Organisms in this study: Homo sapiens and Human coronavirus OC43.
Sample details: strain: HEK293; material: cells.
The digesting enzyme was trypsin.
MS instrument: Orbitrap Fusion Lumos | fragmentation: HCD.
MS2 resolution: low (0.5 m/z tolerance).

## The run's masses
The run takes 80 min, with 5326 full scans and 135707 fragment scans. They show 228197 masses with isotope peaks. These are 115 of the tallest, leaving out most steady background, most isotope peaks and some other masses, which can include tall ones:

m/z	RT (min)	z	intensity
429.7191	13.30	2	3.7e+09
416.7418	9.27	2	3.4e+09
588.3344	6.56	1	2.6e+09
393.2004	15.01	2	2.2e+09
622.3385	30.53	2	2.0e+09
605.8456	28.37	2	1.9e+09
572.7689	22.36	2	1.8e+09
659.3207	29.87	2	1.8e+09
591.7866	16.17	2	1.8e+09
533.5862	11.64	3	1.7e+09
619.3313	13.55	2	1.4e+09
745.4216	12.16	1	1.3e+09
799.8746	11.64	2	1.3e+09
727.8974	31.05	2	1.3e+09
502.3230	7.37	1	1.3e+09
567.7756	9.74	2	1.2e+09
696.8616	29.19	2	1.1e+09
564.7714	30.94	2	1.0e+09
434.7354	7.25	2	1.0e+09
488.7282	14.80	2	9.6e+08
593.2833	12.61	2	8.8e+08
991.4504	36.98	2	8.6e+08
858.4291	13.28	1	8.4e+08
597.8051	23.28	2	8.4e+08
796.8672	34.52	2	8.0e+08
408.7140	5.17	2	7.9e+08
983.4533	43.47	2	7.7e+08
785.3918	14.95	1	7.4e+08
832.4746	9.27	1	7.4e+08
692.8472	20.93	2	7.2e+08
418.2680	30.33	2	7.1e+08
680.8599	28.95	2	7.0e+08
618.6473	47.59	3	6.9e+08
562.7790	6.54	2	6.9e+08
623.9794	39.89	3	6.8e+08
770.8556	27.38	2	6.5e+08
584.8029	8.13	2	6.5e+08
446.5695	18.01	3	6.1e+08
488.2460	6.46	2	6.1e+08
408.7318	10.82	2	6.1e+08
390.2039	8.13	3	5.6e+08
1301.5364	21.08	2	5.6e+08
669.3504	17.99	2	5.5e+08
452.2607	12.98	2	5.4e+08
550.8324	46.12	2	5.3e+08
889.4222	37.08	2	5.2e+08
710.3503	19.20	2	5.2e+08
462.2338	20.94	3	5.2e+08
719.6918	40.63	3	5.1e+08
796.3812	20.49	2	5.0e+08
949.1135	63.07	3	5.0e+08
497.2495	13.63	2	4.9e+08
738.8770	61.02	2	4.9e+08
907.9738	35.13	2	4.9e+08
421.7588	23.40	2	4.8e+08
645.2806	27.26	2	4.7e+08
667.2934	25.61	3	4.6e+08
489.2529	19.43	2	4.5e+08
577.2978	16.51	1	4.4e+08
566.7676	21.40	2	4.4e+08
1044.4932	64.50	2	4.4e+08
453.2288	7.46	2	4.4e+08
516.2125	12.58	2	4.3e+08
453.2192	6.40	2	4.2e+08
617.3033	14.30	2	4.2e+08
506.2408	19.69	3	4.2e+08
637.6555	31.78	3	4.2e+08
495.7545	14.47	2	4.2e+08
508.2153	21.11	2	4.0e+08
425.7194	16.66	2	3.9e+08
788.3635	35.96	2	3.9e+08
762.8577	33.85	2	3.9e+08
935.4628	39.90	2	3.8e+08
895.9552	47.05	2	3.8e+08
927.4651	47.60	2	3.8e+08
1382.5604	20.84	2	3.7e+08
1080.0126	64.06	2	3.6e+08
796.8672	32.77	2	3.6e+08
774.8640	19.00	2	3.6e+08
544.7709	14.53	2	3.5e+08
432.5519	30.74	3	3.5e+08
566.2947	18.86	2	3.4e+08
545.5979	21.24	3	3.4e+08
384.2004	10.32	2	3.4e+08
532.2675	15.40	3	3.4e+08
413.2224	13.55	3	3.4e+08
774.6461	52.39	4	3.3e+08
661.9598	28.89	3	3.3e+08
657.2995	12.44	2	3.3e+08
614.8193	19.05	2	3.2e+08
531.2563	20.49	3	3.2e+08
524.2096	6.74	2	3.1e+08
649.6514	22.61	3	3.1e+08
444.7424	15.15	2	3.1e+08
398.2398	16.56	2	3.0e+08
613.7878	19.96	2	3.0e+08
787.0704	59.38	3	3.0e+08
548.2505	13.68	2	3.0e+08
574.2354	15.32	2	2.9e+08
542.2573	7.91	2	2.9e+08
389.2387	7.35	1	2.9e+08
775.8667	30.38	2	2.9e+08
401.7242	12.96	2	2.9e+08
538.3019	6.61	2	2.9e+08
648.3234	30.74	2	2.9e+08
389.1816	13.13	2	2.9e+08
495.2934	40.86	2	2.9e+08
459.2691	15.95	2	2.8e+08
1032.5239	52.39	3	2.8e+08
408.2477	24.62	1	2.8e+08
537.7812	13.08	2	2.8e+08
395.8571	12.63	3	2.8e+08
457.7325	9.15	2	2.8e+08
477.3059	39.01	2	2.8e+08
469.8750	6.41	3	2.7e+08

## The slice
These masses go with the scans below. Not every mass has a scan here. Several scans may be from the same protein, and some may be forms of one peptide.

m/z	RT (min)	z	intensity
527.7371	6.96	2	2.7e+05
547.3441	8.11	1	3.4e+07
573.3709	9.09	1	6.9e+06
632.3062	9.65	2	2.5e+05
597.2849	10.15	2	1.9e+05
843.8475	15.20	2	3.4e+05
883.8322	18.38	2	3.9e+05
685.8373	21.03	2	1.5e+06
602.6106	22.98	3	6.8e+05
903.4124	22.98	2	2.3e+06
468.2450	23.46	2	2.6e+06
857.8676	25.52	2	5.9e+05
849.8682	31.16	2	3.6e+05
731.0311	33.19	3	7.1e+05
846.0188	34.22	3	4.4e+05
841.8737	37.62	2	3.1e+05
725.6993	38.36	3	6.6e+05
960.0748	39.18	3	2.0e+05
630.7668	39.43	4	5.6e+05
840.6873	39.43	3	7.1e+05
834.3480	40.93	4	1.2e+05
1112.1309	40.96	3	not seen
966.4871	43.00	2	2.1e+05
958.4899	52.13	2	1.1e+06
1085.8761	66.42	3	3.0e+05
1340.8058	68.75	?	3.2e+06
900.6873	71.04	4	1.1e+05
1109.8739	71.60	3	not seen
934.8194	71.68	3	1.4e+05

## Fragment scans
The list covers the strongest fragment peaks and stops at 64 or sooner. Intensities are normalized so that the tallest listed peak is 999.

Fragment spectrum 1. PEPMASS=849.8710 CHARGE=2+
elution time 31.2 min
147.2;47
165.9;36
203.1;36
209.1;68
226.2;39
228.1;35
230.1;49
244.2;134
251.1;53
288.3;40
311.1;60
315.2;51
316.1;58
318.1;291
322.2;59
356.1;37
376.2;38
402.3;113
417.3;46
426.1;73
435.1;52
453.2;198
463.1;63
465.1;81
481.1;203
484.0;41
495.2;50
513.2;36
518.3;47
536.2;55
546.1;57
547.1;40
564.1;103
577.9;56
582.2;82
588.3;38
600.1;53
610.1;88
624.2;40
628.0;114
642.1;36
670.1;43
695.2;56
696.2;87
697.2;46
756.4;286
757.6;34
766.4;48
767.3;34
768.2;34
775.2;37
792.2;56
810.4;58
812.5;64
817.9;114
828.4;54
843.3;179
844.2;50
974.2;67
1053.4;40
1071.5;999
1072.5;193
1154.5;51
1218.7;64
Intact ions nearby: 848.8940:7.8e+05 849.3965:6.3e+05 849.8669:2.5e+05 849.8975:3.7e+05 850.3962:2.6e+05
Proposed peptide: SDDYM(+15.99)PMSPASVSAPK
Probability correct: 0.99
From: Insulin receptor substrate 2 (IRS2, Q9Y4H2)
Annotated peaks:
147.2	y1+
244.2	y2+
315.2	y3+
402.3	y4+
588.3	y6+
756.4	y8+
843.3	y9+
1071.5	y11+
536.2	y11++
1218.7	y12+
203.1	b2+
318.1	b3+
481.1	b4+
628.0	b5+
226.2	y2-H2O+
463.1	b4-H2O+
453.2	a4+
600.1	a5+
828.4	a7+
610.1	b5-H2O+ or y12++
757.6	y8+ iso1
844.2	y9+ iso1
1072.5	y11+ iso1

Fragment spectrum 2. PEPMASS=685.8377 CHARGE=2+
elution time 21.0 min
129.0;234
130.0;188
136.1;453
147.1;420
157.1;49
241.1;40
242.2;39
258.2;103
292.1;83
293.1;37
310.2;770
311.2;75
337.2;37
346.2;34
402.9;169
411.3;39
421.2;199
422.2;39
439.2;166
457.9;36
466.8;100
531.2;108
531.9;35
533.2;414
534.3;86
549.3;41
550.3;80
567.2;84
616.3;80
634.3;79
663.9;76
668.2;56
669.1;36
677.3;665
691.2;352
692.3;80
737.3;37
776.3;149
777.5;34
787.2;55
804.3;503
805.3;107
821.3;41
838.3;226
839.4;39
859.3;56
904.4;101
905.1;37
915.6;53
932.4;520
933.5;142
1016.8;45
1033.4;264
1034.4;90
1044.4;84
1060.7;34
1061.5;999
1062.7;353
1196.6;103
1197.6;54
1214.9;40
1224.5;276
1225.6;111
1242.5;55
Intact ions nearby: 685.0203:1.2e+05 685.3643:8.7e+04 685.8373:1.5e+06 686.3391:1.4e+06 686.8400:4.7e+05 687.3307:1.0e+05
Proposed peptide: RNFDTGLQEYK
Probability correct: 0.99
From: Occludin (OCLN, Q16625)
Annotated peaks:
147.1	y1+
310.2	y2+
439.2	y3+
567.2	y4+
737.3	y6+
838.3	y7+
533.2	b4+
634.3	b5+
691.2	b6+
804.3	b7+
402.9	b7++
932.4	b8+
466.8	b8++
1061.5	b9+
531.2	b9++
1224.5	b10+
292.1	y2-H2O+
421.2	y3-H2O+
549.3	y4-H2O+
550.3	y4-NH3+
821.3	y7-NH3+
616.3	b5-H2O+
787.2	b7-NH3+
1044.4	b9-NH3+
904.4	a8+
1033.4	a9+
129.0	a1+ or y1-H2O+
677.3	precursor-H2O++
136.1	Imm-Y
534.3	b4+ iso1
692.3	b6+ iso1
805.3	b7+ iso1
839.4	y7+ iso1
933.5	b8+ iso1
1062.7	b9+ iso1
1225.6	b10+ iso1

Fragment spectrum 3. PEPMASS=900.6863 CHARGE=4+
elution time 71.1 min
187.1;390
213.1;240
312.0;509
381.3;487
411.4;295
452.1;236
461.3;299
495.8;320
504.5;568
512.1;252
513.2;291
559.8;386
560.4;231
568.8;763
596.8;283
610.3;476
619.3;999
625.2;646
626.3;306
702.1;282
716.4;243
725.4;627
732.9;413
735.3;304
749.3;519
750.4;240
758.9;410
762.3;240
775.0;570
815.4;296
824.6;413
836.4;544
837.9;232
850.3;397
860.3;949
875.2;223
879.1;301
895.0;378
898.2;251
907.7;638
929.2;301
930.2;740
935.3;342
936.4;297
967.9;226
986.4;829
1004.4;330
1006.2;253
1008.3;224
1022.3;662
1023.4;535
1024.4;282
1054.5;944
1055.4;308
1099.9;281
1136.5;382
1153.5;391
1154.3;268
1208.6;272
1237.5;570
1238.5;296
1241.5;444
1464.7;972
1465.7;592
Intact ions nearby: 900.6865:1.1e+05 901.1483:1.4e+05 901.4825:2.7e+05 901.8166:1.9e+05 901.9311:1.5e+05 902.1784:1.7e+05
Proposed peptide: DRWYQ(+0.98)ADSPPADLLLTEEEFLSFLHPEHSR
Probability correct: 0.40
Alternatives: DRWYQADSPPADLLLTEEEFLSFLHPEHSR via the M+1 peak - 0.20
From: 45 kDa calcium-binding protein (SDF4, Q9BRK5), if the peptide is right
Annotated peaks under the best match:
625.2	y5+
762.3	y6+
875.2	y7+
1022.3	y8+
879.1	y14++
929.2	y15++
986.4	y16++
411.4	b6++
702.1	b12++
758.9	b13++
815.4	b14++
1006.2	b8-NH3+
512.1	b8++ or y8++
626.3	y5+ iso1

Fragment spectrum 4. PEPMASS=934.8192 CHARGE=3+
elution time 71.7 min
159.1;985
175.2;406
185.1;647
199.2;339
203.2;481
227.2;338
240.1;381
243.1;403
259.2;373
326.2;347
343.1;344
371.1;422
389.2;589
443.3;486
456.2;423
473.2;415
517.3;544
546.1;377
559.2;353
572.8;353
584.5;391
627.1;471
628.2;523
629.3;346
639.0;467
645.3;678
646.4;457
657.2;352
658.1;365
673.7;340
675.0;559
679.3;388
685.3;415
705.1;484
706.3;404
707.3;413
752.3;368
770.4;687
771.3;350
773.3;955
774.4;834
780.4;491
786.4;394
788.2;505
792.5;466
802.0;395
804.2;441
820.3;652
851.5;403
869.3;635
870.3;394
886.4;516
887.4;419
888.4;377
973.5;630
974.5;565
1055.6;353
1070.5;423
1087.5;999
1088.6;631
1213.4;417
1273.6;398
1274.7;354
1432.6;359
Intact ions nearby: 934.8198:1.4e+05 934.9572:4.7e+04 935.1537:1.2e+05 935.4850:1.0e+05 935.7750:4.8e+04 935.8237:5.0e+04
Proposed peptide: TTTEELLVLLEEGTWNSIQQQEIK
Probability correct: 0.99
From: Spatacsin (SPG11, Q96JI7)
Annotated peaks:
389.2	y3+
517.3	y4+
645.3	y5+
773.3	y6+
886.4	y7+
973.5	y8+
1087.5	y9+
1273.6	y10+
657.2	b6-H2O+
159.1	Imm-W
1088.6	y9+ iso1
1274.7	y10+ iso1

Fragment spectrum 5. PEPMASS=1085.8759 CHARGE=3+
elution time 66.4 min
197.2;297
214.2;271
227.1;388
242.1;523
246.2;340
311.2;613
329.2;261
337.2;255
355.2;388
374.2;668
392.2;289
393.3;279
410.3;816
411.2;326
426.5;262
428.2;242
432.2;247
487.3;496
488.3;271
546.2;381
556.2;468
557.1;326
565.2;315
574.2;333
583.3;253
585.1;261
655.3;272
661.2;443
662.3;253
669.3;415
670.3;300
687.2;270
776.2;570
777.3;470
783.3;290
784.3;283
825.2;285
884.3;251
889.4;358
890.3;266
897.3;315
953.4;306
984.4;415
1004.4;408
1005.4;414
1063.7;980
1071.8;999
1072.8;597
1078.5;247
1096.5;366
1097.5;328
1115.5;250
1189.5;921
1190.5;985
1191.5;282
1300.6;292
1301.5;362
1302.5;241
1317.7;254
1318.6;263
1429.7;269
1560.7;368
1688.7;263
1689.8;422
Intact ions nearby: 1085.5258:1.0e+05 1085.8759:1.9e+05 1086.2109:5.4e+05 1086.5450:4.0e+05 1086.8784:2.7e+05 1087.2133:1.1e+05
Proposed peptide: QLSVPEFISLPVGTVENQQGQDIDDNWVK
Probability correct: 0.99
From: 45 kDa calcium-binding protein (SDF4, Q9BRK5)
Annotated peaks:
246.2	y2+
432.2	y3+
546.2	y4+
661.2	y5+
776.2	y6+
889.4	y7+
1004.4	y8+
1189.5	y10+
1317.7	y11+
1688.7	y14+
1071.8	y19++
1301.5	y23++
242.1	b2+
329.2	b3+
428.2	b4+
1115.5	y9-NH3+
1300.6	y11-NH3+
783.3	b7-H2O+
984.4	b9-NH3+
1096.5	b10-H2O+
662.3	y5+ iso1
1318.6	y11+ iso1

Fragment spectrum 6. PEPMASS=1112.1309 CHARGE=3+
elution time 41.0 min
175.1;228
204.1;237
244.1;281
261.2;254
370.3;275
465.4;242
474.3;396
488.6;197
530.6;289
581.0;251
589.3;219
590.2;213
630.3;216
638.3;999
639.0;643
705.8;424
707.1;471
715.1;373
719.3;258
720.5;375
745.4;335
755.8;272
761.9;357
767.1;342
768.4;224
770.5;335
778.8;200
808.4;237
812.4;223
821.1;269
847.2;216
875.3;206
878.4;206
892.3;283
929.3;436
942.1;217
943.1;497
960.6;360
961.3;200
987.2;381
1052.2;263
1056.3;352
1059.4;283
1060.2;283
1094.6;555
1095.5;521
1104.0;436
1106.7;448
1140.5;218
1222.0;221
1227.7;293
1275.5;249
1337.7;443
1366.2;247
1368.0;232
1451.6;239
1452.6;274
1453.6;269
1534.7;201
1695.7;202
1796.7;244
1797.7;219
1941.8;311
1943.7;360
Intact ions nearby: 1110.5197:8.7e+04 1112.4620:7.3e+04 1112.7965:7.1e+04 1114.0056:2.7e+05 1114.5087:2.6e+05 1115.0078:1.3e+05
Proposed peptide: RTEQDHYETDYTTGGESC(+57.02)DELEEDWIR
Probability correct: 0.99
From: Occludin (OCLN, Q16625)
Annotated peaks:
175.1	y1+
474.3	y3+
589.3	y4+
847.2	y6+
960.6	y7+
1451.6	y11+
1060.2	y26+++
630.3	b5+
1059.4	b8+
530.6	b8++
581.0	b9++
1275.5	b10+
638.3	b10++
770.5	b12++
821.1	b13++
370.3	b3-NH3+

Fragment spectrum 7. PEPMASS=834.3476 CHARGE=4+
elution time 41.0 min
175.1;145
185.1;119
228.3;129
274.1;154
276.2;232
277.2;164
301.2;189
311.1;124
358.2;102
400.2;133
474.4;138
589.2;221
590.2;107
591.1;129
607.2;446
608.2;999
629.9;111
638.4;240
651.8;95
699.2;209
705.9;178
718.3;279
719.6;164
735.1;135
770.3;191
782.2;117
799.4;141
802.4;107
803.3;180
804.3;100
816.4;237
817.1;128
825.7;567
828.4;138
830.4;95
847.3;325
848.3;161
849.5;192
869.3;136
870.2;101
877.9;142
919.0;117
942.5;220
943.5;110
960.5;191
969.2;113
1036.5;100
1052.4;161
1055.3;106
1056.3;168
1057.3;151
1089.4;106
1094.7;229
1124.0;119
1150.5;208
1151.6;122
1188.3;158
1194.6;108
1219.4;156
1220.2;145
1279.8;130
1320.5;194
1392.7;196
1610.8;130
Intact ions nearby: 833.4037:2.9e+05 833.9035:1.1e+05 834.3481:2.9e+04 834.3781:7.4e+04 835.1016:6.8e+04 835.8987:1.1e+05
Same neutral mass as scan 6, in a different charge state and at about the same time. The peaks in common include that scan's b10++, b12++, y1+, y3+, y4+, y6+ and y7+.
Proposed peptide: RTEQDHYETDYTTGGESC(+57.02)DELEEDWIR
Probability correct: 0.99
From: Occludin (OCLN, Q16625)
Annotated peaks:
175.1	y1+
474.4	y3+
589.2	y4+
718.3	y5+
847.3	y6+
960.5	y7+
1089.4	y8+
638.4	b10++
770.3	b12++
849.5	b14++
877.9	b15++
1188.3	b20++
942.5	b16++ or y7-H2O+
590.2	y4+ iso1
848.3	y6+ iso1

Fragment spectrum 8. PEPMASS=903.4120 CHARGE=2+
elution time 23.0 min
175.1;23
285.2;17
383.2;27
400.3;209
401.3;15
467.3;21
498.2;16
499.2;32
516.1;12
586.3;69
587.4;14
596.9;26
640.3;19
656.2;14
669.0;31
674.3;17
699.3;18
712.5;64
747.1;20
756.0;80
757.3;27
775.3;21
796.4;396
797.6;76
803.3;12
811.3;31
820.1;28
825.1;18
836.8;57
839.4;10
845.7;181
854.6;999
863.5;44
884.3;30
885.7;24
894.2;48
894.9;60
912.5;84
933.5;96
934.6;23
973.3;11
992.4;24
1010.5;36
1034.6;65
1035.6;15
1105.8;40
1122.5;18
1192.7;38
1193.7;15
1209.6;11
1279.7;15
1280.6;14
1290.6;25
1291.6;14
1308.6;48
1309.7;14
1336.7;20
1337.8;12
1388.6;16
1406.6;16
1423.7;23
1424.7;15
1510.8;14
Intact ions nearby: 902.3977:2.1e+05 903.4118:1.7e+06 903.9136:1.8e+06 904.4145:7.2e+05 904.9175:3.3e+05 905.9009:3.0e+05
Proposed peptide: S(+79.97)QSSGSSATHPISVPGAR
Probability correct: 0.95
From: Insulin receptor substrate 2 (IRS2, Q9Y4H2)
Annotated peaks:
175.1	y1+
400.3	y4+
499.2	y5+
796.4	y8+
933.5	y9+
467.3	y9++
1034.6	y10+
1192.7	y12+
596.9	y12++
669.0	y14++
1423.7	y15+
712.5	y15++
756.0	y16++
820.1	y17++
1010.5	b10+
1406.6	b14+
516.1	b6-H3PO4+
674.3	b8-H3PO4+
775.3	b9-H3PO4+
912.5	b10-H3PO4+
992.4	b10-H2O+
1122.5	b12-H3PO4+
1209.6	b13-H3PO4+
1290.6	b13-NH3+
1308.6	b14-H3PO4+
1388.6	b14-H2O+
854.6	precursor-H3PO4++
401.3	y4+ iso1
797.6	y8+ iso1
934.6	y9+ iso1
1035.6	y10+ iso1
1193.7	y12+ iso1
1291.6	b13-NH3+ iso1
1309.7	b14-H3PO4+ iso1
1424.7	y15+ iso1

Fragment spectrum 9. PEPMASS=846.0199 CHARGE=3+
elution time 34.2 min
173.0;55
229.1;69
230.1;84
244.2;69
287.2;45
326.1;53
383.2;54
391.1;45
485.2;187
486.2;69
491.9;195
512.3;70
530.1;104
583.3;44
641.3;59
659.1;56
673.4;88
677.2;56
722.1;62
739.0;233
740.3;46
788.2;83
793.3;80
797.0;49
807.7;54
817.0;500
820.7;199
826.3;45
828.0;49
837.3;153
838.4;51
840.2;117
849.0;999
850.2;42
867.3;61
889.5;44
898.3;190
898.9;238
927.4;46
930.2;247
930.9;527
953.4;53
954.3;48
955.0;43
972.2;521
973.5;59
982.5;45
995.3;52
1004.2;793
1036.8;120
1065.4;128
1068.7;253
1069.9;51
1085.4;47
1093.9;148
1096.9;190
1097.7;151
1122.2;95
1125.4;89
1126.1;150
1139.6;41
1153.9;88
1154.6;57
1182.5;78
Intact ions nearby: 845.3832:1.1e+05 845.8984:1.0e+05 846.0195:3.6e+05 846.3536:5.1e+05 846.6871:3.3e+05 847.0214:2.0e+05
Proposed peptide: DGGGGGEFYGYMTM(+15.99)DRPLSHC(+57.02)GR
Probability correct: 0.75
Alternatives: DGGGGGEFYGYM(+15.99)TMDRPLSHC(+57.02)GR - 0.20
From: Insulin receptor substrate 2 (IRS2, Q9Y4H2)
Annotated peaks under the best match:
826.3	y7+
982.5	y8+
491.9	y8++
673.4	y11++
739.0	y12++
820.7	y13++
849.0	y14++
930.9	y15++
1068.7	y17++
1096.9	y18++
1125.4	y19++
1153.9	y20++
1182.5	y21++
173.0	b2+
230.1	b3+
287.2	b4+
530.1	b7+
677.2	b8+
788.2	b22+++
326.1	b5-H2O+
659.1	b8-H2O+
1004.2	y16++ or b19++

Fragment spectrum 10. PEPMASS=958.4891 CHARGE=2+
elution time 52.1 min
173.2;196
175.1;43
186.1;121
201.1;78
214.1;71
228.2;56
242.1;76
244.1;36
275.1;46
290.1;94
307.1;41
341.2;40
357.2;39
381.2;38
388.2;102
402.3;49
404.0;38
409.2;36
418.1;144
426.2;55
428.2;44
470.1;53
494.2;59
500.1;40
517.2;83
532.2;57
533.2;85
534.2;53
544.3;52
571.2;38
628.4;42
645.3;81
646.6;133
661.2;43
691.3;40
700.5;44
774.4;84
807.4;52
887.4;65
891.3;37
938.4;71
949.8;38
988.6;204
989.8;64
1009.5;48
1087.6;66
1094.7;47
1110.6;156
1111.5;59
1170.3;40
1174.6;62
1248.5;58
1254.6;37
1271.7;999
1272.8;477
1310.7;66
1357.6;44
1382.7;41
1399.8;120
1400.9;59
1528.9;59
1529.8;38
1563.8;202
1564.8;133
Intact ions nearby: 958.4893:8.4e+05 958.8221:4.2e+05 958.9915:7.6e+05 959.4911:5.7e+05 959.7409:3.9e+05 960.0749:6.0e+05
Proposed peptide: LNC(+57.02)EQPSVTLQLMNIR
Probability correct: 0.99
From: Insulin receptor substrate 2 (IRS2, Q9Y4H2)
Annotated peaks:
175.1	y1+
402.3	y3+
533.2	y4+
646.6	y5+
774.4	y6+
887.4	y7+
988.6	y8+
1087.6	y9+
1174.6	y10+
1271.7	y11+
1399.8	y12+
700.5	y12++
1528.9	y13+
228.2	b2+
388.2	b3+
517.2	b4+
645.3	b5+
1254.6	y11-NH3+
1382.7	y12-NH3+
500.1	b4-NH3+
1272.8	y11+ iso1
1400.9	y12+ iso1
1529.8	y13+ iso1

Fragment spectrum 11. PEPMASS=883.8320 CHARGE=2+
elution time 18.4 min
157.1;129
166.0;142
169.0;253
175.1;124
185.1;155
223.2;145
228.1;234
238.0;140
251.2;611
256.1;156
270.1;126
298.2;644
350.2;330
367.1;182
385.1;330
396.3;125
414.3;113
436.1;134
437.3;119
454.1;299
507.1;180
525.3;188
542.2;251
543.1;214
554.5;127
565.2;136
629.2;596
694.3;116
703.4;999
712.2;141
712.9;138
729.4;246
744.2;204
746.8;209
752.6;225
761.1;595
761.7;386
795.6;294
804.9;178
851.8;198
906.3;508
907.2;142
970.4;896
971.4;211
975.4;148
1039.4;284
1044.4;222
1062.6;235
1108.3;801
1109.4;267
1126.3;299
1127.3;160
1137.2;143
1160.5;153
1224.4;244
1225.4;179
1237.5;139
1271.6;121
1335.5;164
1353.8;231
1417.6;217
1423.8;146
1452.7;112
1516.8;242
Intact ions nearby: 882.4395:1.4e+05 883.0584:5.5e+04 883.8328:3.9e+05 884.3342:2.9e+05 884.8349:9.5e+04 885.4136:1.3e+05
Proposed peptide: ASSPAESS(+79.97)PEDSGYM(+15.99)R
Probability correct: 0.95
From: Insulin receptor substrate 2 (IRS2, Q9Y4H2)
Annotated peaks:
175.1	y1+
542.2	y4+
629.2	y5+
744.2	y6+
970.4	y8+
1224.4	y10+
712.9	y12++
761.1	y13++
804.9	y14++
414.3	b5+
1225.4	b12+
157.1	y1-H2O+
1039.4	y9-H3PO4+
228.1	b3-H2O+
396.3	b5-H2O+
525.3	b6-H2O+ or y4-NH3+
971.4	y8+ iso1

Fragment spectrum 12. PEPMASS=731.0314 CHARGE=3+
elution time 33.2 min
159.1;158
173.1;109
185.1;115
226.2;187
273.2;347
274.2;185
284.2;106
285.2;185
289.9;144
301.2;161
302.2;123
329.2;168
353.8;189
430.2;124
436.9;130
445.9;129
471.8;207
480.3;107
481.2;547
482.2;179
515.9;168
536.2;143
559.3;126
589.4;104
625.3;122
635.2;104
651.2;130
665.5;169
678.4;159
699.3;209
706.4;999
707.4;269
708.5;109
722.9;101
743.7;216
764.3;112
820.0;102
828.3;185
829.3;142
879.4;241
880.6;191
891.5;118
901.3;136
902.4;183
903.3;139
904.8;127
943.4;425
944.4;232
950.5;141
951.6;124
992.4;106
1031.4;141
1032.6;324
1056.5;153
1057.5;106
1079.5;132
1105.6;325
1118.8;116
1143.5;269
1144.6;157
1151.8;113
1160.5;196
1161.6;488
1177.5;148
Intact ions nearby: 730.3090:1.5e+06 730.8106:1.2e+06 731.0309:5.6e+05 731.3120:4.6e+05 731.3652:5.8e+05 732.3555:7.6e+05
Proposed peptide: QRPVPQPSSASLDEYTLM(+15.99)R
Probability correct: 0.99
From: Insulin receptor substrate 2 (IRS2, Q9Y4H2)
Annotated peaks:
536.2	y4+
699.3	y5+
828.3	y6+
943.4	y7+
1056.5	y8+
1143.5	y9+
651.2	y11++
285.2	b2+
481.2	b4+
289.9	b5++
706.4	b6+
353.8	b6++
445.9	b8++
625.3	b12++
879.4	b16++
480.3	b9-H2O++
515.9	b10-H2O++
559.3	b11-H2O++
678.4	a6+
482.2	b4+ iso1
707.4	b6+ iso1
944.4	y7+ iso1
1057.5	y8+ iso1
1144.6	y9+ iso1

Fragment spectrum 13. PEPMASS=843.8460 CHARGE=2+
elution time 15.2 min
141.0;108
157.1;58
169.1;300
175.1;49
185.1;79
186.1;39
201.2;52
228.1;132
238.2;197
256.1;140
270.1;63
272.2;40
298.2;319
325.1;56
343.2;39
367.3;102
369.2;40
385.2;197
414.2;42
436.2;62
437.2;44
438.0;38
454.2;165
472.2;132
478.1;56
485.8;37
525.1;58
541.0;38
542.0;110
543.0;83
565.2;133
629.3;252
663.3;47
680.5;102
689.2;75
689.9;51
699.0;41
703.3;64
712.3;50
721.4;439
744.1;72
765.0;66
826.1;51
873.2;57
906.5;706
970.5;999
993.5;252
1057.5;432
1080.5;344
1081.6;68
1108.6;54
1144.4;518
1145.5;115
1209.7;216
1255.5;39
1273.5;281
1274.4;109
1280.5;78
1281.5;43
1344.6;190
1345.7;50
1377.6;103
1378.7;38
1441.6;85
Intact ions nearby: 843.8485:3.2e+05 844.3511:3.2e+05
Against scan 11, this peptide measures about 79.97 Da lighter. The peaks in common include that scan's b5+, y1+, y5+ and y8+. Moved by the same mass, divided by the ion's charge: that scan's b12+ to 1145.5, y10+ to 1144.4, y13++ to 721.4, y14++ to 765.0.
Proposed peptide: ASSPAESSPEDSGYM(+15.99)R
Probability correct: 0.99
From: Insulin receptor substrate 2 (IRS2, Q9Y4H2)
Annotated peaks:
175.1	y1+
629.3	y5+
970.5	y8+
485.8	y8++
1057.5	y9+
1144.4	y10+
1273.5	y11+
1344.6	y12+
1441.6	y13+
721.4	y13++
765.0	y14++
343.2	b4+
414.2	b5+
1145.5	b12+
157.1	y1-H2O+
1255.5	y11-H2O+
141.0	b2-H2O+
228.1	b3-H2O+
325.1	b4-H2O+
1274.4	y11+ iso1
1345.7	y12+ iso1

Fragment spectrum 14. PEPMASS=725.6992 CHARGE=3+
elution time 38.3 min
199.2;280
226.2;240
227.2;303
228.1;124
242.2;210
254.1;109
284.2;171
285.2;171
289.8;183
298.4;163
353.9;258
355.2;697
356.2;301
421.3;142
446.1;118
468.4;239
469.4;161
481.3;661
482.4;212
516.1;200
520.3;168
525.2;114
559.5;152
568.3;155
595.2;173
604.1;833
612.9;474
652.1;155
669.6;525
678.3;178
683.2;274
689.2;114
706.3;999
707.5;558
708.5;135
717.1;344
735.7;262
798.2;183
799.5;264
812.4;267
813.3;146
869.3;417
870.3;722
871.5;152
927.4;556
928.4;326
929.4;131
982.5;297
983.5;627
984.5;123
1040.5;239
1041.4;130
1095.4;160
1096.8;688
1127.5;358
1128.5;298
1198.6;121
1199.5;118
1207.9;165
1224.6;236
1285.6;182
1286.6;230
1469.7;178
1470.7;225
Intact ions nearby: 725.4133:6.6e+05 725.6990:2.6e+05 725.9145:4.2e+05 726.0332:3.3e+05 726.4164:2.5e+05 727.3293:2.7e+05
Relative to scan 12, the neutral mass is about 16.00 Da lighter. Shared peaks include that scan's b4+, b5++, b6+ and b6++. Moved by the same mass: scan 12's y4+ to 520.3, y6+ to 812.4, y7+ to 927.4, y8+ to 1040.5, y9+ to 1127.5.
Proposed peptide: QRPVPQPSSASLDEYTLMR
Probability correct: 0.99
From: Insulin receptor substrate 2 (IRS2, Q9Y4H2)
Annotated peaks:
520.3	y4+
812.4	y6+
927.4	y7+
1040.5	y8+
1127.5	y9+
1198.6	y10+
1285.6	y11+
1469.7	y13+
735.7	y13++
799.5	y14++
481.3	b4+
289.8	b5++
706.3	b6+
353.9	b6++
525.2	b10++
568.3	b11++
689.2	b6-NH3+
559.5	b11-H2O++
683.2	y5+ or y18+++
870.3	b16-H2O++ or b16-NH3++
482.4	b4+ iso1
707.5	b6+ iso1
813.3	y6+ iso1
928.4	y7+ iso1
1041.4	y8+ iso1
1128.5	y9+ iso1

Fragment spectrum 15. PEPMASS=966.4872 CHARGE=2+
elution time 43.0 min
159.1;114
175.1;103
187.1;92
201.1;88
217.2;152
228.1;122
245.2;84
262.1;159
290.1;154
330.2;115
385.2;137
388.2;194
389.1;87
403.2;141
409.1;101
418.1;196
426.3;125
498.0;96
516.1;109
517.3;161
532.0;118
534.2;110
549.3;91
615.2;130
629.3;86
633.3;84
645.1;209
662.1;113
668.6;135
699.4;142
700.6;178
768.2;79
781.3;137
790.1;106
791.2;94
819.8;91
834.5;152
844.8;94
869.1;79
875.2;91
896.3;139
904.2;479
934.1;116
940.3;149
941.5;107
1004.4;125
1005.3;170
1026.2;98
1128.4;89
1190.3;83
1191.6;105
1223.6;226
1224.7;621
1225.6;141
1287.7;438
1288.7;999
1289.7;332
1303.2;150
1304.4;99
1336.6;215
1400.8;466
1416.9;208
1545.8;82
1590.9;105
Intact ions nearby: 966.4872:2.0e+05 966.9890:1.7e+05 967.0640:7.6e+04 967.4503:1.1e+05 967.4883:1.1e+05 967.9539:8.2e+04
Against scan 10, the neutral mass is about 16.00 Da heavier. The peaks in common include scan 10's b2+, b3+, b4+, b5+ and y1+. Moved by the same mass: scan 10's y4+ to 549.3, y8+ to 1004.4, y11+ to 1287.7.
Proposed peptide: LNC(+57.02)EQPSVTLQLM(+15.99)NIR
Probability correct: 0.99
From: Insulin receptor substrate 2 (IRS2, Q9Y4H2)
Annotated peaks:
175.1	y1+
549.3	y4+
662.1	y5+
1004.4	y8+
1287.7	y11+
228.1	b2+
388.2	b3+
517.3	b4+
645.1	b5+
385.2	y3-NH3+

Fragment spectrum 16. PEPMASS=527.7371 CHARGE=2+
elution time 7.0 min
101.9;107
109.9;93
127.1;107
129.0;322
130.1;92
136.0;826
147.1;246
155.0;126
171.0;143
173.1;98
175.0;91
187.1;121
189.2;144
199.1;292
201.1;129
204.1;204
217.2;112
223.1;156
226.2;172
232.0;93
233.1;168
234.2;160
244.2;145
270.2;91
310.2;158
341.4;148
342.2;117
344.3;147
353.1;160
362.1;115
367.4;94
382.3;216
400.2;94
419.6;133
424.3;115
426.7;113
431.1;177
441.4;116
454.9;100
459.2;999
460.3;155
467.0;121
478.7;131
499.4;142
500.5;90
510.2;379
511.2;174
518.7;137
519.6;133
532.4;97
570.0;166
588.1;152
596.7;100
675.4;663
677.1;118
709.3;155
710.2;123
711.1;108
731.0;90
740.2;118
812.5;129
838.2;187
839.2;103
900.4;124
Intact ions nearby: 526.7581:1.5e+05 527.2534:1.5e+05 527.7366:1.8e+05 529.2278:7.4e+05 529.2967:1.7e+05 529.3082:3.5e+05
Proposed peptide: ESYSEPQSK
Probability correct: 0.99
From: Spatacsin (SPG11, Q96JI7)
Annotated peaks:
147.1	y1+
459.2	y4+
588.1	y5+
675.4	y6+
838.2	y7+
129.0	y1-H2O+
199.1	b2-H2O+
101.9	a1+
189.2	a2+
217.2	b2+ or y2-NH3+
362.1	y3+ or b3-H2O+
518.7	precursor-H2O++
136.0	Imm-Y
460.3	y4+ iso1
839.2	y7+ iso1

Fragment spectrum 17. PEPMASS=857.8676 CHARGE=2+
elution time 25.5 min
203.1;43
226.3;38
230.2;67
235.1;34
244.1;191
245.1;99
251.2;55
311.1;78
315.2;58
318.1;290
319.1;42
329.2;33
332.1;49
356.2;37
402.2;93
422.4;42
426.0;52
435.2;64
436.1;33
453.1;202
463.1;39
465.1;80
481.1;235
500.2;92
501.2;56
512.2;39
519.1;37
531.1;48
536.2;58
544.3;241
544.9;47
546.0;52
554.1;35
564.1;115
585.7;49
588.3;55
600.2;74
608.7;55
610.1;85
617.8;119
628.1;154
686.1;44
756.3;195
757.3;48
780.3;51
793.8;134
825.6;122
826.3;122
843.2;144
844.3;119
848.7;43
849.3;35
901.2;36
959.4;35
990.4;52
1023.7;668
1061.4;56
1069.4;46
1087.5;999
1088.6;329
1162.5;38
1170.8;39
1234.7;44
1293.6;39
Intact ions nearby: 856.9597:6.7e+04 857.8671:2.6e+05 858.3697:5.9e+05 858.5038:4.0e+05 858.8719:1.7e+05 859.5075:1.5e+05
Against scan 1, this peptide measures about 15.99 Da heavier. Recurring here: scan 1's b4+, b5+, y2+, y3+, y4+, y6+, y8+ and y9+. Moved by the same mass, divided by the ion's charge: scan 1's y11+ to 1087.5, y11++ to 544.3, y12+ to 1234.7.
Proposed peptide: SDDYM(+15.99)PM(+15.99)SPASVSAPK
Probability correct: 0.99
From: Insulin receptor substrate 2 (IRS2, Q9Y4H2)
Annotated peaks:
244.1	y2+
315.2	y3+
402.2	y4+
588.3	y6+
756.3	y8+
843.2	y9+
422.4	y9++
990.4	y10+
1087.5	y11+
544.3	y11++
1234.7	y12+
617.8	y12++
203.1	b2+
318.1	b3+
481.1	b4+
628.1	b5+
959.4	b8+
826.3	y9-NH3+
1069.4	y11-H2O+
463.1	b4-H2O+
610.1	b5-H2O+
453.1	a4+
600.2	a5+
757.3	y8+ iso1
1088.6	y11+ iso1

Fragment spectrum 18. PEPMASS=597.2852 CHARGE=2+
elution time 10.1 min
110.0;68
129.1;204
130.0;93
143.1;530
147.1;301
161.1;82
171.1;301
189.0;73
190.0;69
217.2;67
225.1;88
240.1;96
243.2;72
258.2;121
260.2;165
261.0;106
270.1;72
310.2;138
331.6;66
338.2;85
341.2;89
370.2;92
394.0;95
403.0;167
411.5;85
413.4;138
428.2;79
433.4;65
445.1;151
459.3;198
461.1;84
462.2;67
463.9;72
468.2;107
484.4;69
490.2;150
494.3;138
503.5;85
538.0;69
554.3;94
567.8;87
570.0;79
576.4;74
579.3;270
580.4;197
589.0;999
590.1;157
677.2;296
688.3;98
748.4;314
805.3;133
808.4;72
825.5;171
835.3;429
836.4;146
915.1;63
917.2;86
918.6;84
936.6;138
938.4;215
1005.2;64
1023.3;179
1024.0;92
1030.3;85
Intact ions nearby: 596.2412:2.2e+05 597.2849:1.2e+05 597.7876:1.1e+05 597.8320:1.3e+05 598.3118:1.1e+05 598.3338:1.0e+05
Proposed peptide: GLSTSASEEANK
Probability correct: 0.99
From: Pecanex-like protein 1 (PCNX1, Q96RV3)
Annotated peaks:
147.1	y1+
461.1	y4+
677.2	y6+
748.4	y7+
835.3	y8+
936.6	y9+
1023.3	y10+
171.1	b2+
258.2	b3+
129.1	y1-H2O+
243.2	y2-H2O+
1005.2	y10-H2O+
240.1	b3-H2O+
341.2	b4-H2O+
428.2	b5-H2O+
1030.3	b11-NH3+
143.1	a2+
576.4	a7+
836.4	y8+ iso1

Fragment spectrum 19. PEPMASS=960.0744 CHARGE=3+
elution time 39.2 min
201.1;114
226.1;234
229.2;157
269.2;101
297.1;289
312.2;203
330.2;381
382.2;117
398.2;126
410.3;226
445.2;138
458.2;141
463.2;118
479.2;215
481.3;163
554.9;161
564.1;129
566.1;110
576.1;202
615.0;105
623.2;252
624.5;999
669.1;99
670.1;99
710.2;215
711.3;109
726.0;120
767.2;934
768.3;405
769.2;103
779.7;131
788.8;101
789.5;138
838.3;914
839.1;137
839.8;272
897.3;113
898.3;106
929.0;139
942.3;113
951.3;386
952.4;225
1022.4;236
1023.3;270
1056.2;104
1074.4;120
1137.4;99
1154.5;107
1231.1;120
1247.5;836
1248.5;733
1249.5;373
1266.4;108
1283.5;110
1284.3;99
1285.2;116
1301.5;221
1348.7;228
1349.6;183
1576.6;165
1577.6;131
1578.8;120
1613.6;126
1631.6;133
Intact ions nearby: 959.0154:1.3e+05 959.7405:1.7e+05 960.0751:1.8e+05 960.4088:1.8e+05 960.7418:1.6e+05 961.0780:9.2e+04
Proposed peptide: SSSSNLGADDGYM(+15.99)PMTPGAALAGSGSGSC(+57.02)R via the M+1 peak
Probability correct: 0.90
From: Insulin receptor substrate 2 (IRS2, Q9Y4H2)
Annotated peaks:
479.2	y4+
566.1	y5+
623.2	y6+
312.2	y6++
710.2	y7+
767.2	y8+
838.3	y9+
951.3	y10+
1022.4	y11+
1247.5	y14+
624.5	y14++
1348.7	y15+
1576.6	y17+
788.8	y17++
463.2	b5+
576.1	b6+
1154.5	b12+
1301.5	b13+
1056.2	b22++
445.2	b5-H2O+
1137.4	b12-NH3+
1283.5	b13-H2O+
1613.6	b16-NH3+
711.3	y7+ iso1
768.3	y8+ iso1
839.1	y9+ iso1
952.4	y10+ iso1
1248.5	y14+ iso1
1284.3	b13-H2O+ iso1
1349.6	y15+ iso1
1577.6	y17+ iso1

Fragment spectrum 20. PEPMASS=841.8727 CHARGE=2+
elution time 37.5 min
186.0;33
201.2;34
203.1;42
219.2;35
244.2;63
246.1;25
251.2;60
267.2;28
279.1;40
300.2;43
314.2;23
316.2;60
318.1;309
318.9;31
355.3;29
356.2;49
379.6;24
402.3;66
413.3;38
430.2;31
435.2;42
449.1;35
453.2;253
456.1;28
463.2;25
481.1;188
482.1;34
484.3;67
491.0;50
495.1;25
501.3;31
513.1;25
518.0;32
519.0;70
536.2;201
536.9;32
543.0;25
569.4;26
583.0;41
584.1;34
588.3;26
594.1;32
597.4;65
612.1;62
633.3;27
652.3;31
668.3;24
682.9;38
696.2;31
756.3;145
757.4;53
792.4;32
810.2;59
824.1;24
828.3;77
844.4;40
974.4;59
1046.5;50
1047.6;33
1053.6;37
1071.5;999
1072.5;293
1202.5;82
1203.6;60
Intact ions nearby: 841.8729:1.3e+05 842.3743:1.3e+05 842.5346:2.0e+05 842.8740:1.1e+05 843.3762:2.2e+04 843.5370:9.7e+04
Against scan 1, the neutral mass is about 16.00 Da lighter. Shared peaks include scan 1's b3+, b4+, y2+, y4+, y6+, y8+, y11+ and y11++. Shifted by that mass: scan 1's b5+ to 612.1, y12+ to 1202.5.
Proposed peptide: SDDYMPMSPASVSAPK
Probability correct: 0.99
From: Insulin receptor substrate 2 (IRS2, Q9Y4H2)
Annotated peaks:
244.2	y2+
402.3	y4+
501.3	y5+
588.3	y6+
756.3	y8+
974.4	y10+
1071.5	y11+
536.2	y11++
1202.5	y12+
203.1	b2+
318.1	b3+
481.1	b4+
612.1	b5+
484.3	y5-NH3+
1053.6	y11-H2O+
463.2	b4-H2O+
594.1	b5-H2O+
453.2	a4+
482.1	b4+ iso1
757.4	y8+ iso1
1072.5	y11+ iso1
1203.6	y12+ iso1

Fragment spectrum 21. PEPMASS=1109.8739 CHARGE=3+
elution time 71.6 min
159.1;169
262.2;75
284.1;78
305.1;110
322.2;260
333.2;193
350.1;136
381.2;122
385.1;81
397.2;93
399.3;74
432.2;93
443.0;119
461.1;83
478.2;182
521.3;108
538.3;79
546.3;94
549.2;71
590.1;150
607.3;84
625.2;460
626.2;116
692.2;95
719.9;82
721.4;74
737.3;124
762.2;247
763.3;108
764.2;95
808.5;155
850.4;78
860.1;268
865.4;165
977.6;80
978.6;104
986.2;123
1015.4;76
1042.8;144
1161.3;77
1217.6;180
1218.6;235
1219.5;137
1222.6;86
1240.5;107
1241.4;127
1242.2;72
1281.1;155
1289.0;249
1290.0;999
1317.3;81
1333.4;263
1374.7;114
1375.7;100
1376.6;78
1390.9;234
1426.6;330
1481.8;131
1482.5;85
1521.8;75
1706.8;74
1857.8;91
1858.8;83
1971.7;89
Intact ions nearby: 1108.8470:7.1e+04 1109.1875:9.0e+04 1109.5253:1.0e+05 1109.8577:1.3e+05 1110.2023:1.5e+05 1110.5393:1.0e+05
Proposed peptide: WYQADSPPADLLLTEEEFLSFLHPEHSR
Probability correct: 0.90
From: 45 kDa calcium-binding protein (SDF4, Q9BRK5)
Annotated peaks:
262.2	y2+
399.3	y3+
625.2	y5+
762.2	y6+
1222.6	y10+
1857.8	y15+
986.2	y16++
1042.8	y17++
1240.5	y21++
1289.0	y22++
860.1	y22+++
350.1	b2+
478.2	b3+
549.2	b4+
381.2	y3-H2O+
607.3	y5-H2O+
1481.8	y12-NH3+
461.1	b3-NH3+
322.2	a2+
521.3	a4+
159.1	Imm-W
626.2	y5+ iso1
763.3	y6+ iso1
1858.8	y15+ iso1

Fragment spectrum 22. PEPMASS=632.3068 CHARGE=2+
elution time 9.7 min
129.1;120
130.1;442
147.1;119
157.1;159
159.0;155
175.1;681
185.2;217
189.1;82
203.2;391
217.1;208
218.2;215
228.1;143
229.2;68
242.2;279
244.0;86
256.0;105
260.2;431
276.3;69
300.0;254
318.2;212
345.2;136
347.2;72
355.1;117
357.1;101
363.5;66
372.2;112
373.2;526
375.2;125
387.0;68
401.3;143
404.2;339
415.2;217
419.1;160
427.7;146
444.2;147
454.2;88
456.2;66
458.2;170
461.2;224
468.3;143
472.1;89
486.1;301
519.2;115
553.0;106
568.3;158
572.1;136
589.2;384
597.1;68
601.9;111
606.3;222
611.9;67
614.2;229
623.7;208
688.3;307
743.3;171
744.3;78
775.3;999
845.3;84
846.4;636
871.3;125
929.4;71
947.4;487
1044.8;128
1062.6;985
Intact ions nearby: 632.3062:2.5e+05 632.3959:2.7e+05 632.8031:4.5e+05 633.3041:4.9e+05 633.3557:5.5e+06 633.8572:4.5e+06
Proposed peptide: unassigned

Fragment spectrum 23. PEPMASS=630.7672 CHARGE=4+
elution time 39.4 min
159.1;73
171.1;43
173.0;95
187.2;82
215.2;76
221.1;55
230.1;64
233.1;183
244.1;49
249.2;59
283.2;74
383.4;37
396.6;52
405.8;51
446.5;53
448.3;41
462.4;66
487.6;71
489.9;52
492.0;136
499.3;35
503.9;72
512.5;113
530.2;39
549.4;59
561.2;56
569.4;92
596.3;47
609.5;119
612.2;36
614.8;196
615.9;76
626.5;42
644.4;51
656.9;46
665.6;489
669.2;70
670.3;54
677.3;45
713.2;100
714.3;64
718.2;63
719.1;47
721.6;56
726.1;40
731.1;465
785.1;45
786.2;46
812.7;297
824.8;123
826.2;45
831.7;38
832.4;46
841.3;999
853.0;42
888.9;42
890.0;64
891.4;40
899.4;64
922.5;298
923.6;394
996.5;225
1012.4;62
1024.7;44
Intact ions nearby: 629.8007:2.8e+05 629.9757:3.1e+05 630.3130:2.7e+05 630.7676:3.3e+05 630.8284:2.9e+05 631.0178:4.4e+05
Proposed peptide: DGGGGGEFYGYMTMDRPLSHC(+57.02)GR
Probability correct: 0.99
From: Insulin receptor substrate 2 (IRS2, Q9Y4H2)
Annotated peaks:
492.0	y8++
614.8	y10++
665.6	y11++
731.1	y12++
812.7	y13++
841.3	y14++
922.5	y15++
173.0	b2+
230.1	b3+
530.2	b7+
677.3	b8+
596.3	b12++
609.5	y15-H2O+++

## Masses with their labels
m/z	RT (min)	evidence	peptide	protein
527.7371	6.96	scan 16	ESYSEPQSK	SPG11
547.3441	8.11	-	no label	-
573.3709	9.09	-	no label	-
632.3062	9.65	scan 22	no label	-
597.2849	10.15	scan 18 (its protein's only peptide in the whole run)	GLSTSASEEANK	PCNX1 (rests on one peptide)
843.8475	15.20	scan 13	ASSPAESSPEDSGYM(+15.99)R	IRS2
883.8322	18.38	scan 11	ASSPAESS(+79.97)PEDSGYM(+15.99)R	IRS2
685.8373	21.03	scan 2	RNFDTGLQEYK	OCLN
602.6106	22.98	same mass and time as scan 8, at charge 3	S(+79.97)QSSGSSATHPISVPGAR	IRS2
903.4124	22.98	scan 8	S(+79.97)QSSGSSATHPISVPGAR	IRS2
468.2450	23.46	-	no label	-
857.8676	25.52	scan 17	SDDYM(+15.99)PM(+15.99)SPASVSAPK	IRS2
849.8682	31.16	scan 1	SDDYM(+15.99)PMSPASVSAPK	IRS2
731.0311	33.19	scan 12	QRPVPQPSSASLDEYTLM(+15.99)R	IRS2
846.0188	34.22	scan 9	DGGGGGEFYGYMTM(+15.99)DRPLSHC(+57.02)GR (site uncertain)	IRS2
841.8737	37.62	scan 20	SDDYMPMSPASVSAPK	IRS2
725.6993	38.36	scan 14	QRPVPQPSSASLDEYTLMR	IRS2
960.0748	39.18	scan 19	SSSSNLGADDGYM(+15.99)PMTPGAALAGSGSGSC(+57.02)R via the M+1 peak	IRS2
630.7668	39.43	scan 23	DGGGGGEFYGYMTMDRPLSHC(+57.02)GR	IRS2
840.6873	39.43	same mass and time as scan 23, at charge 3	DGGGGGEFYGYMTMDRPLSHC(+57.02)GR	IRS2
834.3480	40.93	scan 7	RTEQDHYETDYTTGGESC(+57.02)DELEEDWIR	OCLN
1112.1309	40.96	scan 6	RTEQDHYETDYTTGGESC(+57.02)DELEEDWIR	OCLN
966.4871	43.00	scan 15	LNC(+57.02)EQPSVTLQLM(+15.99)NIR	IRS2
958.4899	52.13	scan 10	LNC(+57.02)EQPSVTLQLMNIR	IRS2
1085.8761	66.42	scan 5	QLSVPEFISLPVGTVENQQGQDIDDNWVK	SDF4
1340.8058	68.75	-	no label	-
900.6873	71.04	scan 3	DRWYQ(+0.98)ADSPPADLLLTEEEFLSFLHPEHSR (only a guess)	SDF4, if the peptide is right
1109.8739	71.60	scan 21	WYQADSPPADLLLTEEEFLSFLHPEHSR	SDF4
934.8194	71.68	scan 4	TTTEELLVLLEEGTWNSIQQQEIK	SPG11

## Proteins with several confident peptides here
- Scans 1, 8, 9, 10, 11, 12, 13, 14, 15, 17, 19, 20 and 23: 7 peptides of Insulin receptor substrate 2 (IRS2, Q9Y4H2). These scans cover residues 231-246, 306-323, 532-554, 584-602, 642-687 and 729-744 of its 1338 residues.
- Scans 2, 6 and 7: 2 peptides of Occludin (OCLN, Q16625). These scans cover residues 392-418 and 434-444 of its 522 residues.
- Scans 4 and 16: 2 peptides of Spatacsin (SPG11, Q96JI7). These scans cover residues 596-604 and 1310-1333 of its 2443 residues.
- Scans 5 and 21: 2 peptides of 45 kDa calcium-binding protein (SDF4, Q9BRK5). These scans cover residues 204-231 and 252-280 of its 362 residues. Scan 3 may belong here too.